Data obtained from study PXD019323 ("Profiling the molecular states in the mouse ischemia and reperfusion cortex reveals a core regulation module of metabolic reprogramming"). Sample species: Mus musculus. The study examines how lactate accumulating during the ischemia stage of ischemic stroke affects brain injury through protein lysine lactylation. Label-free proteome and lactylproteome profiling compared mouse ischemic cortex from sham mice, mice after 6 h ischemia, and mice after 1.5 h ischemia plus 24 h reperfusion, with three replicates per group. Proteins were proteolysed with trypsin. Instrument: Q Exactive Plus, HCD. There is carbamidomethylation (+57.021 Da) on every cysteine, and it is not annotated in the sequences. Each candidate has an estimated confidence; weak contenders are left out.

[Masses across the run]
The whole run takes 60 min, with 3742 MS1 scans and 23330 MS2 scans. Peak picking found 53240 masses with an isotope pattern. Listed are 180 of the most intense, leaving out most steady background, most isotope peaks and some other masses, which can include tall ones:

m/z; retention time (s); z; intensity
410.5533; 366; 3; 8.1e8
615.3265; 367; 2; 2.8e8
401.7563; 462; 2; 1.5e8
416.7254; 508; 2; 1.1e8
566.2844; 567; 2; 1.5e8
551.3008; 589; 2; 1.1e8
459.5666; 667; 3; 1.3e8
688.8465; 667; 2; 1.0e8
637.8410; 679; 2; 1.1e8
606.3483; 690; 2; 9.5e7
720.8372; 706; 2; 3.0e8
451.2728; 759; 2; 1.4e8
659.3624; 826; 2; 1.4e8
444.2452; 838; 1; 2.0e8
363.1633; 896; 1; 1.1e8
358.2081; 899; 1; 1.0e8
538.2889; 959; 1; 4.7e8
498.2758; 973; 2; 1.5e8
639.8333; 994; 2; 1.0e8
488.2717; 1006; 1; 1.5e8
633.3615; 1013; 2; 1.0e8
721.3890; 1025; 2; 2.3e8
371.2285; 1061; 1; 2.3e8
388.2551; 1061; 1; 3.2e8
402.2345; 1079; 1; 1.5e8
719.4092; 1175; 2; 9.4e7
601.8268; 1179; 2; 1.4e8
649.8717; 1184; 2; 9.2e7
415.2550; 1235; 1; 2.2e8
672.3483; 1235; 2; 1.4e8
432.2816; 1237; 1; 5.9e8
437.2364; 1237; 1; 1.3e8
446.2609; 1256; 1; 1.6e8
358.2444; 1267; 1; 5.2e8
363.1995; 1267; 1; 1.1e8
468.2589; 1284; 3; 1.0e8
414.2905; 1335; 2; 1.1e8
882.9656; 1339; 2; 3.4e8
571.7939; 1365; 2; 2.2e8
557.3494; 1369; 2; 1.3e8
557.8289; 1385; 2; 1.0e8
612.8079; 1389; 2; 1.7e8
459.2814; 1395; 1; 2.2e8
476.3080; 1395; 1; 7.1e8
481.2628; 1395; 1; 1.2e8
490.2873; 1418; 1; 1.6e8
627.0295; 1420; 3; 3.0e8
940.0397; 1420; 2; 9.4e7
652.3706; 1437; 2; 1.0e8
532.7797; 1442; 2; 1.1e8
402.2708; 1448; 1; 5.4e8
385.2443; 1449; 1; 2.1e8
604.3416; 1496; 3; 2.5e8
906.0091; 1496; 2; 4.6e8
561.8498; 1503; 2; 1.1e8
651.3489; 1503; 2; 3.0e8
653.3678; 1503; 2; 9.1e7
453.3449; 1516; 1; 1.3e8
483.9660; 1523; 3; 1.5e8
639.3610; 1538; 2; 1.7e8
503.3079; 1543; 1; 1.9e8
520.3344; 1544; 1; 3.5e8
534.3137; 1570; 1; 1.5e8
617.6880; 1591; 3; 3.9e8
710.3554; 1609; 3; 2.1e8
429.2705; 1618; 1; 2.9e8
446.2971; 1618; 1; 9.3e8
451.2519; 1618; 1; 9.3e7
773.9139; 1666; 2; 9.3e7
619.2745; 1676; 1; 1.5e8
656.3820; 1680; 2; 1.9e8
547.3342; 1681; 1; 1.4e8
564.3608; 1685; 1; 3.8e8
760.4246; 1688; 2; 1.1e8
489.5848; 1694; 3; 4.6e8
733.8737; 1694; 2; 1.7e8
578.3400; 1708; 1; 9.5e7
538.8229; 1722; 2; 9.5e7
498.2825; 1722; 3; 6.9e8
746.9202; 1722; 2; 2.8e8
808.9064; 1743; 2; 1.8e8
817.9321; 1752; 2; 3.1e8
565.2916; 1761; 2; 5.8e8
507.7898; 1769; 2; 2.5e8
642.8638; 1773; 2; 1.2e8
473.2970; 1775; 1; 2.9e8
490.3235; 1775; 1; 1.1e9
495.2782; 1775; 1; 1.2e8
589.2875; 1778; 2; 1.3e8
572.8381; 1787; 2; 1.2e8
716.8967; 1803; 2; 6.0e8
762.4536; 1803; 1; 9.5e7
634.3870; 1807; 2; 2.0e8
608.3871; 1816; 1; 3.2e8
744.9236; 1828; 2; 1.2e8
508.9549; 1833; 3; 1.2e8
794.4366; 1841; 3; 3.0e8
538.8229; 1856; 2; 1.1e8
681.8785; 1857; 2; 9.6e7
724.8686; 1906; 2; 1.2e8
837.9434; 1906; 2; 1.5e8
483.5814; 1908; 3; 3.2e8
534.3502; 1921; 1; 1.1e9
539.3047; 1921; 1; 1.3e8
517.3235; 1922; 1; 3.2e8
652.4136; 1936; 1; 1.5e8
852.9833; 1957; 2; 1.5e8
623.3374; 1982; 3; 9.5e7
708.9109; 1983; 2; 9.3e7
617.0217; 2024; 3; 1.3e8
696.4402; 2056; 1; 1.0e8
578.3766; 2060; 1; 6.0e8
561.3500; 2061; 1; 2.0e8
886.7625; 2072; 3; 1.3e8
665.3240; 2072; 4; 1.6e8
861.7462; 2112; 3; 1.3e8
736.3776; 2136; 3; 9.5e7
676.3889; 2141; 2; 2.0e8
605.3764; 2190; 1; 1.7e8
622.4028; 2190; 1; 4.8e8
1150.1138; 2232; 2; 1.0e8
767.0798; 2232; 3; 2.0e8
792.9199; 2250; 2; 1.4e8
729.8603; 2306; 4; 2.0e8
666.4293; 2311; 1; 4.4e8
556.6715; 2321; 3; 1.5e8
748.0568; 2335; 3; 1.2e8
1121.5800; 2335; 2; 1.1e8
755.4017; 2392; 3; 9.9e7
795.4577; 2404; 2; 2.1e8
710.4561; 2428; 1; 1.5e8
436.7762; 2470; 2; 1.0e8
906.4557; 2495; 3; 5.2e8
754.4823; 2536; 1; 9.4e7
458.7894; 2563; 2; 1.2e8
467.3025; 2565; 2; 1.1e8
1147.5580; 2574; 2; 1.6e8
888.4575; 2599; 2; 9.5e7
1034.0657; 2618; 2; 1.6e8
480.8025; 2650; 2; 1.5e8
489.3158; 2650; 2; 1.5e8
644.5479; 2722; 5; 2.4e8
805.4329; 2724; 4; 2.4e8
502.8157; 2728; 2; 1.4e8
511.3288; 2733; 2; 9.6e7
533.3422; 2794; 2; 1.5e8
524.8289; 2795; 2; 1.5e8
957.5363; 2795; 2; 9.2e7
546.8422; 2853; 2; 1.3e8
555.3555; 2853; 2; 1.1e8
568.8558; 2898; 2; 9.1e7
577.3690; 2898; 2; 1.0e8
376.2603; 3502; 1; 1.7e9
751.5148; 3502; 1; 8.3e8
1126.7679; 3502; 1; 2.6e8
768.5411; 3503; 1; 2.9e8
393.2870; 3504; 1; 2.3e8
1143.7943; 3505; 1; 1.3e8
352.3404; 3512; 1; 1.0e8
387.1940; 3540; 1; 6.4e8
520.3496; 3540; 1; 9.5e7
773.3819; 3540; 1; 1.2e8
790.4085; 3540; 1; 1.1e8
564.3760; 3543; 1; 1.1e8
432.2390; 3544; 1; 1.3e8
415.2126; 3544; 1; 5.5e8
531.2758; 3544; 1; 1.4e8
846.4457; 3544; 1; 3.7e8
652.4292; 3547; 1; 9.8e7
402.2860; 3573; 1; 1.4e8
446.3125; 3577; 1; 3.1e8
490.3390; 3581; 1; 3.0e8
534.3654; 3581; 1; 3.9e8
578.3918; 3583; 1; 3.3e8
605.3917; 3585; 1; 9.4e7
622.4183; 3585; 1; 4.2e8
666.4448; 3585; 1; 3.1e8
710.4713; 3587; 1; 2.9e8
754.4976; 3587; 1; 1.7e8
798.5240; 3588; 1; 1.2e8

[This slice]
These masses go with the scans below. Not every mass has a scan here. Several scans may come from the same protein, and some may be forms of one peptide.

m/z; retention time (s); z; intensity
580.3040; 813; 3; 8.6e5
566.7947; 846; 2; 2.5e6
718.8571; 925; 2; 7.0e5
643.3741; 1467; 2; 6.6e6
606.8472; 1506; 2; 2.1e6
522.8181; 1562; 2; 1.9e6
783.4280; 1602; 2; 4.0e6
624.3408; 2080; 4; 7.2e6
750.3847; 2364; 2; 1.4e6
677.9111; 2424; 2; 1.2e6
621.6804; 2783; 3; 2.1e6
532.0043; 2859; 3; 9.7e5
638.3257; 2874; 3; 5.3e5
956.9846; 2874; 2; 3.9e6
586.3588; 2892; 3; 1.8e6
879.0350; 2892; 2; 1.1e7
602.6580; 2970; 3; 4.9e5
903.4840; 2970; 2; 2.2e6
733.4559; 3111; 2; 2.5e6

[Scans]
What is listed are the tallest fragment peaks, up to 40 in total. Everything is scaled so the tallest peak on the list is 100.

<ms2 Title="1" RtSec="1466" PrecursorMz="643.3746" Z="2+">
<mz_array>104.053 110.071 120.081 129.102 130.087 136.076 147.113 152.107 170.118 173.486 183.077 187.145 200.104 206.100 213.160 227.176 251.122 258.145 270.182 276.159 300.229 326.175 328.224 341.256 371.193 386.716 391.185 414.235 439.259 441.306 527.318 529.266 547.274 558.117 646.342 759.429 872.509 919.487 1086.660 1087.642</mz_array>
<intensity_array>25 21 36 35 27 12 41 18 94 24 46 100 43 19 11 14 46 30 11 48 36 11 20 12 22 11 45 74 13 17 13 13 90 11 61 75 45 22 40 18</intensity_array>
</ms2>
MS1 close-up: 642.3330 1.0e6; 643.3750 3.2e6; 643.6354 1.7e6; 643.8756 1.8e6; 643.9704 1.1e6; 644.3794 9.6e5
First choice: AQK[+86.0368]LLVGVDEK, probability 0.90
Fragment ions:
y1-H2O	129.102
y1-NH3	130.087
y1	147.113
b2-NH3	183.077
b2	200.104
int LV	213.160
int LL	227.176
y2-H2O	258.145
int LVG	270.182
y2	276.159
int K[+86.0368]L-CO	300.229
int K[+86.0368]L	328.224
int VGVD	371.193
y3	391.185
b3	414.235
int K[+86.0368]LL	441.306
b4	527.318
y5-H2O	529.266
y5	547.274
y6	646.342
y7	759.429
y8	872.509
y9	1086.660

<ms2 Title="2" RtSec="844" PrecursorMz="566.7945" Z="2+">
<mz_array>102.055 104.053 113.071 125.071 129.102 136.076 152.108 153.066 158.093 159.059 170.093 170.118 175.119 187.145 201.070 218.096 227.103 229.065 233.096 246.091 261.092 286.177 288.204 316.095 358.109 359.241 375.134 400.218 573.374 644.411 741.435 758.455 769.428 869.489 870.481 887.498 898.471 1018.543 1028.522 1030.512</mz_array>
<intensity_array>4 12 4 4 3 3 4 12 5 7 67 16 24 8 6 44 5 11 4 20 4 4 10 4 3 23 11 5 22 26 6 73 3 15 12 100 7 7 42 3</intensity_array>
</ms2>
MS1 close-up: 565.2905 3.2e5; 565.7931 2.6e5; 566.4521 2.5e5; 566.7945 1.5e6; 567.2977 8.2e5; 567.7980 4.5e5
First choice: NMENAK[+86.0368]ALR, probability 0.90
Fragment ions:
Imm-E	102.055
Imm-M	104.053
y1-NH3	158.093
y1	175.119
a2	218.096
b2-NH3	229.065
int ME-CO	233.096
b2	246.091
int ME	261.092
int AK[+86.0368]	286.177
y2	288.204
b3-NH3	358.109
y3	359.241
b3	375.134
int NAK[+86.0368]	400.218
y4	573.374
y5	644.411
y6-NH3	741.435
y6	758.455
y7-H2O	869.489
y7	887.498
y8	1018.543

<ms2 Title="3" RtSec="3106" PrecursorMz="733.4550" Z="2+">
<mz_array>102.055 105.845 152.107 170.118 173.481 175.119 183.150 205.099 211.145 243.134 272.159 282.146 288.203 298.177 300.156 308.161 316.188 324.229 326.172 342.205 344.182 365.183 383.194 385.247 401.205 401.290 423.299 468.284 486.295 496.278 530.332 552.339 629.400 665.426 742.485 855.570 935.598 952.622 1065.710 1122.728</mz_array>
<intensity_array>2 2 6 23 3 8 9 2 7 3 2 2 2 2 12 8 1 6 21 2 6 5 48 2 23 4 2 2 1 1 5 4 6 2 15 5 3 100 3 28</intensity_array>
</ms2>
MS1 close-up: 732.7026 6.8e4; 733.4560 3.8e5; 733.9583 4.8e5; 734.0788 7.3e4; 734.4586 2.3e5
First choice: EK[+86.0368]GLPILVELLR, probability 0.90
Fragment ions:
a1	102.055
y1	175.119
int LP-CO	183.150
int LP	211.145
int EL	243.134
int K[+86.0368]G	272.159
y2	288.203
a2	316.188
int LPI	324.229
b2-H2O	326.172
int LVE	342.205
b2	344.182
b3-H2O	383.194
int K[+86.0368]GL	385.247
b3	401.205
y3	401.290
int PILV	423.299
b4-H2O	496.278
y4	530.332
int PILVE	552.339
y5	629.400
int PILVEL	665.426
y6	742.485
y7	855.570
y8-NH3	935.598
y8	952.622
y9	1065.710
y10	1122.728

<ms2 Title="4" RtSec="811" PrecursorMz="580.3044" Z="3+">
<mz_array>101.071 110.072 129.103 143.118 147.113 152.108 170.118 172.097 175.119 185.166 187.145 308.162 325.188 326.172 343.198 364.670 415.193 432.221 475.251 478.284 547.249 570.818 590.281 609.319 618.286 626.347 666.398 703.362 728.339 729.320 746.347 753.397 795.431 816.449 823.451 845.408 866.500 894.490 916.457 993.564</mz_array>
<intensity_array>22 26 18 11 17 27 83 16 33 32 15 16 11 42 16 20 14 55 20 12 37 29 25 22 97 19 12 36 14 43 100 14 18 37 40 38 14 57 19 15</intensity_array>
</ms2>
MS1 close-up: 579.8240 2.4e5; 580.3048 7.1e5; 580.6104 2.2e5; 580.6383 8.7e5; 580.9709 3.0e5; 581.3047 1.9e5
First choice: VLQHMK[+86.0368]AVQADQER, probability 0.90
Fragment ions:
Imm-Q	101.071
Imm-H	110.072
y1	175.119
a2	185.166
y6-H2O(2+)	364.670
y3-NH3	415.193
y3	432.221
y4	547.249
b5	609.319
y5	618.286
y6-H2O	728.339
y6-NH3	729.320
y6	746.347
b6	823.451
y7	845.408
a7	866.500
b7	894.490
y8	916.457
b8	993.564

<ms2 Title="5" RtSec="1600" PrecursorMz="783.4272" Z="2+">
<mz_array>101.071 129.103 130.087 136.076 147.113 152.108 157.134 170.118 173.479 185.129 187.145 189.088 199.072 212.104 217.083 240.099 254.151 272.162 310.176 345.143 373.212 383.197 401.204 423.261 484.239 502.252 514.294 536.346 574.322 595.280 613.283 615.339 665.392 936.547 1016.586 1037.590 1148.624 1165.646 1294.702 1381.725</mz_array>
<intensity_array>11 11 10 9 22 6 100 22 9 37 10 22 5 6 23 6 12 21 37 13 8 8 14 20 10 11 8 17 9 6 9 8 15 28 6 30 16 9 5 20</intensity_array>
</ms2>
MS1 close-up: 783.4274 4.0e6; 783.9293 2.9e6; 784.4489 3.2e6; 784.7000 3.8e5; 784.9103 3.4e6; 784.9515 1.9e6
First choice: AISEQTGK[+86.0368]ELLYK, probability 0.90
Fragment ions:
Imm-Q	101.071
y1-H2O	129.103
y1-NH3	130.087
Imm-Y	136.076
y1	147.113
a2	157.134
b2	185.129
int SE-CO	189.088
int SE-H2O	199.072
int SE	217.083
b3-H2O	254.151
b3	272.162
y2	310.176
int SEQ	345.143
a4	373.212
b4-H2O	383.197
b4	401.204
y3	423.261
int TGK[+86.0368]E	502.252
y4	536.346
y9-H2O(2+)	574.322
b6-NH3	613.283
y5	665.392
y7	936.547
y8	1037.590
y9-NH3	1148.624
y9	1165.646
y10	1294.702
y11	1381.725

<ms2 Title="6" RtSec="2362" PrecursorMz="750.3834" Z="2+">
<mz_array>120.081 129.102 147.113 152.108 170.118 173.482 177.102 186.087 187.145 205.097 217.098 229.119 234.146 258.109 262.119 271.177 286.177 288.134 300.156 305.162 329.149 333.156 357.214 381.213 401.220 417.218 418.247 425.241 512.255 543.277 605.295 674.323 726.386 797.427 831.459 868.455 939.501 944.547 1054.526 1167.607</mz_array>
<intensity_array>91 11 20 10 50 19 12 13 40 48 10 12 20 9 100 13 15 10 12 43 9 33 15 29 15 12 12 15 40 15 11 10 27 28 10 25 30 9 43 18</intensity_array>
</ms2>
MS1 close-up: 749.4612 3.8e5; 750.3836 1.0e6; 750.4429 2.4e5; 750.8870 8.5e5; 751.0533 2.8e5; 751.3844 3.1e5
First choice: FGGALDAAAK[+86.0368]MFSK, probability 0.90
Fragment ions:
Imm-F	120.081
y1-H2O	129.102
y1	147.113
a2	177.102
int GGA	186.087
b2	205.097
int LD	229.119
y2	234.146
int DAA	258.109
b3	262.119
int AK[+86.0368]	286.177
int ALD	300.156
a4	305.162
int DAAA	329.149
b4	333.156
int AAK[+86.0368]	357.214
y3	381.213
int AK[+86.0368]M	417.218
y4	512.255
y5	726.386
y6	797.427
y7	868.455
y8	939.501
y9	1054.526
y10	1167.607

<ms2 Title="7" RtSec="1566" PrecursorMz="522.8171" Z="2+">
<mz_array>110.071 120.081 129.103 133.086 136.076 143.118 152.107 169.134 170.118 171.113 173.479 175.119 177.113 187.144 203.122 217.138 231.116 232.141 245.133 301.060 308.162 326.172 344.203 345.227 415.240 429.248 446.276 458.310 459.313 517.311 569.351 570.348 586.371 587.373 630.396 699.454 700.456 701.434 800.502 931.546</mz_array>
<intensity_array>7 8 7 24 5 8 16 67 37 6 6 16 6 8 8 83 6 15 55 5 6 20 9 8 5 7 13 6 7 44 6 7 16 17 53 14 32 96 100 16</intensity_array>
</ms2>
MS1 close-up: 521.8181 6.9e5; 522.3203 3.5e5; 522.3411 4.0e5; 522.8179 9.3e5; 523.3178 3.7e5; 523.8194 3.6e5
First choice: LMVALAK[+86.0368]GR, probability 0.90
Fragment ions:
int VA-CO	143.118
int VA	171.113
y1	175.119
int MV-CO	203.122
a2	217.138
int MV	231.116
y2	232.141
b2	245.133
b3	344.203
b4	415.240
y3-NH3	429.248
y3	446.276
y4	517.311
y5	630.396
y6	701.434
y7	800.502
y8	931.546

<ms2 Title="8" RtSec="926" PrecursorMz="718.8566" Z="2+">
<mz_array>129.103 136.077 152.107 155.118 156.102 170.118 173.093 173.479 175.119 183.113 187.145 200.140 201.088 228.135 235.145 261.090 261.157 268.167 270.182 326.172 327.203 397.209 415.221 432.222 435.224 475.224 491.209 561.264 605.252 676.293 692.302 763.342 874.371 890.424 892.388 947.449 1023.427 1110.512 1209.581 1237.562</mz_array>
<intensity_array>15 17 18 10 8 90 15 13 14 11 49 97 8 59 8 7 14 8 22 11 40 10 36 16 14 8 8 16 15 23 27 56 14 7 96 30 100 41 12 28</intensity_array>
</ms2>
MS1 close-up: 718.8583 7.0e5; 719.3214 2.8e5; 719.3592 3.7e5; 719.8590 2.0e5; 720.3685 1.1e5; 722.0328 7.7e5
First choice: NLVYGK[+86.0368]ANDDNK, probability 0.90
Fragment ions:
y1-H2O	129.103
Imm-Y	136.077
a2	200.140
b2	228.135
y2	261.157
b3	327.203
int YGK[+86.0368]	435.224
y4	491.209
y5	605.252
y6	676.293
y7	890.424
y8	947.449
y9	1110.512
y10	1209.581

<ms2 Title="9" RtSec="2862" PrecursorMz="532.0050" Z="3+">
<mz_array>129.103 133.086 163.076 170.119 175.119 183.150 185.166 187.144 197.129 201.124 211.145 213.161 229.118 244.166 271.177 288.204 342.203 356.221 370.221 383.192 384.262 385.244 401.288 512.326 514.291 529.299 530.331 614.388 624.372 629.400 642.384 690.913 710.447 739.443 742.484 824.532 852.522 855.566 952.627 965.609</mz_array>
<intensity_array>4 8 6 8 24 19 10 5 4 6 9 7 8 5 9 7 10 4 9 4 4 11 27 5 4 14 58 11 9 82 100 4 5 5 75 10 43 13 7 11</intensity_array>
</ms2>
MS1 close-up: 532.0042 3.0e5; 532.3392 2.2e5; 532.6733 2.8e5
Relative to scan 3, this peptide measures about 128.10 Da heavier. The peaks in common include that scan's y1, y2, y3, y4, y5, y6, y7 and y8. Moved by the same mass: scan 3's b3 to 529.299 (b4 here).
First choice: KEK[+86.0368]GLPILVELLR, probability 0.80; or K[+86.0368]EKGLPILVELLR, probability 0.05
The site of the modification is ambiguous.
Fragment ions (top candidate):
y1	175.119
int LP-CO	183.150
int LV-CO	185.166
int VE-CO	201.124
int LP	211.145
int LV	213.161
int VE	229.118
y2-NH3	271.177
y2	288.204
int LVE	342.203
int ELL	356.221
b6(2+)	370.221
y3-NH3	384.262
int K[+86.0368]GL	385.244
y3	401.288
y4-H2O	512.326
int EK[+86.0368]GL	514.291
b4	529.299
y4	530.331
a5	614.388
b5-H2O	624.372
y5	629.400
b5	642.384
b12(2+)	710.447
b6	739.443
y6	742.484
a7	824.532
b7	852.522
y7	855.566
y8	952.627
b8	965.609

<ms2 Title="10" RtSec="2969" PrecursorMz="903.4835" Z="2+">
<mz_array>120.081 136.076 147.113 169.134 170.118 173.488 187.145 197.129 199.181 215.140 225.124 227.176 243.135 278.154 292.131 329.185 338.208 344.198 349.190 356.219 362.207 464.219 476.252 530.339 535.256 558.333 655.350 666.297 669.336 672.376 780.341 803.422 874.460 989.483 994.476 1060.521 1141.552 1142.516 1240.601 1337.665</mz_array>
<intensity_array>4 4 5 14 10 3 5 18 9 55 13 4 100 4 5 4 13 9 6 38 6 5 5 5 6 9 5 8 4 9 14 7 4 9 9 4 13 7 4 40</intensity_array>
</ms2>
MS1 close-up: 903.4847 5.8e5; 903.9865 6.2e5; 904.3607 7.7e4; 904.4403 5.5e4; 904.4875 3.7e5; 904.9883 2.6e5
First choice: EILIPVFK[+86.0368]NMADAMK, probability 0.90
Fragment ions:
Imm-F	120.081
y1	147.113
int PV-CO	169.134
int PV	197.129
int IL-CO	199.181
a2	215.140
b2-H2O	225.124
int IL	227.176
b2	243.135
y2	278.154
int K[+86.0368]N	329.185
b3-H2O	338.208
int PVF	344.198
y3	349.190
b3	356.219
int FK[+86.0368]	362.207
y4	464.219
int FK[+86.0368]N	476.252
y5	535.256
int PVFK[+86.0368]	558.333
y6	666.297
y11(2+)	669.336
int PVFK[+86.0368]N	672.376
y7	780.341
y8	994.476
y9	1141.552
y10	1240.601
y11	1337.665

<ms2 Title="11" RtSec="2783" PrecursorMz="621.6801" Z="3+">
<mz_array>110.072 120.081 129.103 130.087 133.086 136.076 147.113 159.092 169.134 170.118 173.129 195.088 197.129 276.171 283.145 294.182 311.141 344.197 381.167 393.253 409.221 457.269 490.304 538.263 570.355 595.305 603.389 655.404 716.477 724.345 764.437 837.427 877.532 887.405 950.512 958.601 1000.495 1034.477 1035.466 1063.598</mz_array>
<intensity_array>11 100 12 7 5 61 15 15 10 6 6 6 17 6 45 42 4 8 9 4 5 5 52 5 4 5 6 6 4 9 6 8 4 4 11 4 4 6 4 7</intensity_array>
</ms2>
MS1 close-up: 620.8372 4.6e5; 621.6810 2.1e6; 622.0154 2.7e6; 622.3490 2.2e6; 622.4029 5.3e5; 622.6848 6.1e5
First choice: FYWGHK[+86.0368]EILIPVFK, probability 0.90
Fragment ions:
Imm-H	110.072
Imm-F	120.081
y1-H2O	129.103
y1-NH3	130.087
Imm-Y	136.076
y1	147.113
Imm-W	159.092
int GH	195.088
y3(2+)	197.129
y2-H2O	276.171
a2	283.145
y2	294.182
b2	311.141
int PVF	344.197
int WGH	381.167
y3	393.253
int GHK[+86.0368]	409.221
int K[+86.0368]EI	457.269
y4	490.304
int GHK[+86.0368]E	538.263
int K[+86.0368]EIL	570.355
int WGHK[+86.0368]	595.305
y5	603.389
y10(2+)	655.404
y6	716.477
y8	958.601
b7	1034.477

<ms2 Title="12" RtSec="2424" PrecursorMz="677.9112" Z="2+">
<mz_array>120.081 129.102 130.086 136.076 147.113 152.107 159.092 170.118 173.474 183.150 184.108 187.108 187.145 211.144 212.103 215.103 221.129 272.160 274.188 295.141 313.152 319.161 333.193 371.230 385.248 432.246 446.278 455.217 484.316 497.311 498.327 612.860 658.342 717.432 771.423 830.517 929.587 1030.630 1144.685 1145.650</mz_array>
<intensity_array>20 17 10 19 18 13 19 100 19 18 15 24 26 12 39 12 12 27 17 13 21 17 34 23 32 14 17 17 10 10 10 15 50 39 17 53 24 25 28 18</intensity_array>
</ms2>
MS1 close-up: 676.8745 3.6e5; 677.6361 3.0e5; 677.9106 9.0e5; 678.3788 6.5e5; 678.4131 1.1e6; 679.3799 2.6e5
First choice: LPNTVLGK[+86.0368]IWK, probability 0.90
Fragment ions:
y1-H2O	129.102
y1-NH3	130.086
y1	147.113
Imm-W	159.092
a2	183.150
b2	211.144
int PNT-H2O	295.141
int PNT	313.152
y2	333.193
int TVLG	371.230
int LGK[+86.0368]	385.248
y3	446.278
int VLGK[+86.0368]	484.316
int LGK[+86.0368]I	498.327
y10-NH3(2+)	612.860
y5	717.432
y6	830.517
y7	929.587
y8	1030.630
y9	1144.685

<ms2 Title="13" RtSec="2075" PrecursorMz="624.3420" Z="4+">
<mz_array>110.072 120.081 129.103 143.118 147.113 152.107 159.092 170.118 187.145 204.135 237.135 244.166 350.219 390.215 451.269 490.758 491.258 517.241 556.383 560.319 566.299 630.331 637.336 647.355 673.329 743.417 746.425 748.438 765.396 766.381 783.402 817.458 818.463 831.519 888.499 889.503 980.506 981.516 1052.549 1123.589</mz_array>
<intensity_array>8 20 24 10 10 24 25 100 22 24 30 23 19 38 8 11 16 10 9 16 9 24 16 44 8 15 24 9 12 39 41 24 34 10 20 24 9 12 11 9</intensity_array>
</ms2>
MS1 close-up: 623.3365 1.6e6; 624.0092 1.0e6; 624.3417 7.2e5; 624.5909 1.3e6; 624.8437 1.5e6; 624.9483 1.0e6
First choice: KMQELLQTQDFSK[+86.0368]FQALKPK, probability 0.30
Fragment ions:
Imm-F	120.081
y1-H2O	129.103
y1	147.113
y2	244.166
b4	517.241
y5	556.383
b5	630.331
b11-NH3(2+)	673.329
b6	743.417
b19(3+)	783.402
y7	831.519

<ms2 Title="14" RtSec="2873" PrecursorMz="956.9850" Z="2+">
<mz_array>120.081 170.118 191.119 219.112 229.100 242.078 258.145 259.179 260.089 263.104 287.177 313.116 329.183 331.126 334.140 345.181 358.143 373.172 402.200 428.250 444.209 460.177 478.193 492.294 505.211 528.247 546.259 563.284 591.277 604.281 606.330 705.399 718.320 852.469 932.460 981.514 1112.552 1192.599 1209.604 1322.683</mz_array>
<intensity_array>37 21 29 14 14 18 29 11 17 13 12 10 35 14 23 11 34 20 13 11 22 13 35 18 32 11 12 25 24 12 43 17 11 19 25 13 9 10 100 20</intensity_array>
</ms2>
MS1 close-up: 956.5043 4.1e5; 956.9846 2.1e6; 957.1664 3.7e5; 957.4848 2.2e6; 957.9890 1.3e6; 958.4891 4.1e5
First choice: AFDSGIIPMEFVNK[+86.0368]MK, probability 0.85
Fragment ions:
Imm-F	120.081
a2	191.119
b2	219.112
int PM	229.100
int DSG-H2O	242.078
int SGI	258.145
int DSG	260.089
int FD	263.104
int NK[+86.0368]	329.183
b3	334.140
int PME	358.143
int DSGI	373.172
int VNK[+86.0368]	428.250
b5	478.193
int PMEF	505.211
a6	563.284
b6	591.277
int PMEFV	604.281
y4	606.330
y5	705.399
y6	852.469
b9	932.460
y7	981.514
y8	1112.552
y9	1209.604
y10	1322.683

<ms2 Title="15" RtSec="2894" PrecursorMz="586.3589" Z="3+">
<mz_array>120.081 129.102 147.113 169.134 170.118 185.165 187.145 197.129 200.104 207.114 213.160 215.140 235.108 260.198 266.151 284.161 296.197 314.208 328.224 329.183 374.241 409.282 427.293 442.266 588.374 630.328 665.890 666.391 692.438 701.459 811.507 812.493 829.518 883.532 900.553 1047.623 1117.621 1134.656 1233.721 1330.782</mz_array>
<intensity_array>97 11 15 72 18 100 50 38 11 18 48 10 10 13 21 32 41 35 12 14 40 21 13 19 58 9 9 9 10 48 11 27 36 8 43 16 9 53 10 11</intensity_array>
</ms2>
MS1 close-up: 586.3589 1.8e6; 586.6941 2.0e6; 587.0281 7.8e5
First choice: LVTLPVSFAQLK[+86.0368]NLK, probability 0.90
Fragment ions:
Imm-F	120.081
y1-H2O	129.102
y1	147.113
int PV-CO	169.134
a2	185.165
int TL-CO	187.145
int PV	197.129
int AQ	200.104
int SF-CO	207.114
b2	213.160
int TL	215.140
int SF	235.108
y2	260.198
int PVS-H2O	266.151
int PVS	284.161
b3-H2O	296.197
b3	314.208
int LK[+86.0368]	328.224
int K[+86.0368]N	329.183
y3	374.241
b4-H2O	409.282
b4	427.293
y7-NH3(2+)	442.266
y4	588.374
int PVSFAQ	630.328
y11(2+)	665.890
y11(2+) iso1	666.391
b7-H2O	692.438
y5	701.459
y6-NH3	812.493
y6	829.518
y7-NH3	883.532
y7	900.553
y8	1047.623
y9-NH3	1117.621
y9	1134.656
y10	1233.721
y11	1330.782

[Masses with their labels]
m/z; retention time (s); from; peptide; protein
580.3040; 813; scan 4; VLQHMK[+86.0368]AVQADQER; Lrrc59
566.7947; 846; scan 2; NMENAK[+86.0368]ALR; Ctnnd2
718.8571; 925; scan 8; NLVYGK[+86.0368]ANDDNK; Ctnnd2
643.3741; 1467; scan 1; AQK[+86.0368]LLVGVDEK; Acly
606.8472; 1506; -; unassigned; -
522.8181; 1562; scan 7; LMVALAK[+86.0368]GR; Anxa2
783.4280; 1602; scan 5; AISEQTGK[+86.0368]ELLYK; Acly
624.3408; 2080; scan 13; KMQELLQTQDFSK[+86.0368]FQALKPK (only a guess); Ehd1, if the peptide is right
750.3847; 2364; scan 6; FGGALDAAAK[+86.0368]MFSK; Acly
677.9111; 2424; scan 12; LPNTVLGK[+86.0368]IWK; Ehd1
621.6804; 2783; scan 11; FYWGHK[+86.0368]EILIPVFK; Acly
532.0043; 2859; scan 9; KEK[+86.0368]GLPILVELLR (site uncertain); Ctnnd2 (or a close relative)
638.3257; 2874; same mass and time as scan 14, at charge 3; AFDSGIIPMEFVNK[+86.0368]MK; Acly
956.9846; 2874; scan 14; AFDSGIIPMEFVNK[+86.0368]MK; Acly
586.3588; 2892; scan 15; LVTLPVSFAQLK[+86.0368]NLK; Lrrc59
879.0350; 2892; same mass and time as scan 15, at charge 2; LVTLPVSFAQLK[+86.0368]NLK; Lrrc59
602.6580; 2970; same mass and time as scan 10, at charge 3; EILIPVFK[+86.0368]NMADAMK; Acly
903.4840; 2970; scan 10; EILIPVFK[+86.0368]NMADAMK; Acly
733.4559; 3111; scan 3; EK[+86.0368]GLPILVELLR; Ctnnd2 (or a close relative)

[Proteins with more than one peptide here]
- Scans 1, 5, 6, 10, 11 and 14: 6 peptides of ATP-citrate synthase (Acly, Q91V92). These scans cover residues 5-17, 149-159, 531-551 and 925-954 of its 1091 residues.
- Scans 2, 3, 8 and 9: 4 peptides of Catenin delta-2 (Ctnnd2, O35927). These scans cover residues 615-626, 912-924 and 996-1004 of its 1247 residues. 2 of the peptides could also come from a close relative.
- Scans 4 and 15: 2 peptides of Leucine-rich repeat-containing protein 59 (Lrrc59, Q922Q8). These scans cover residues 97-111 and 144-157 of its 307 residues.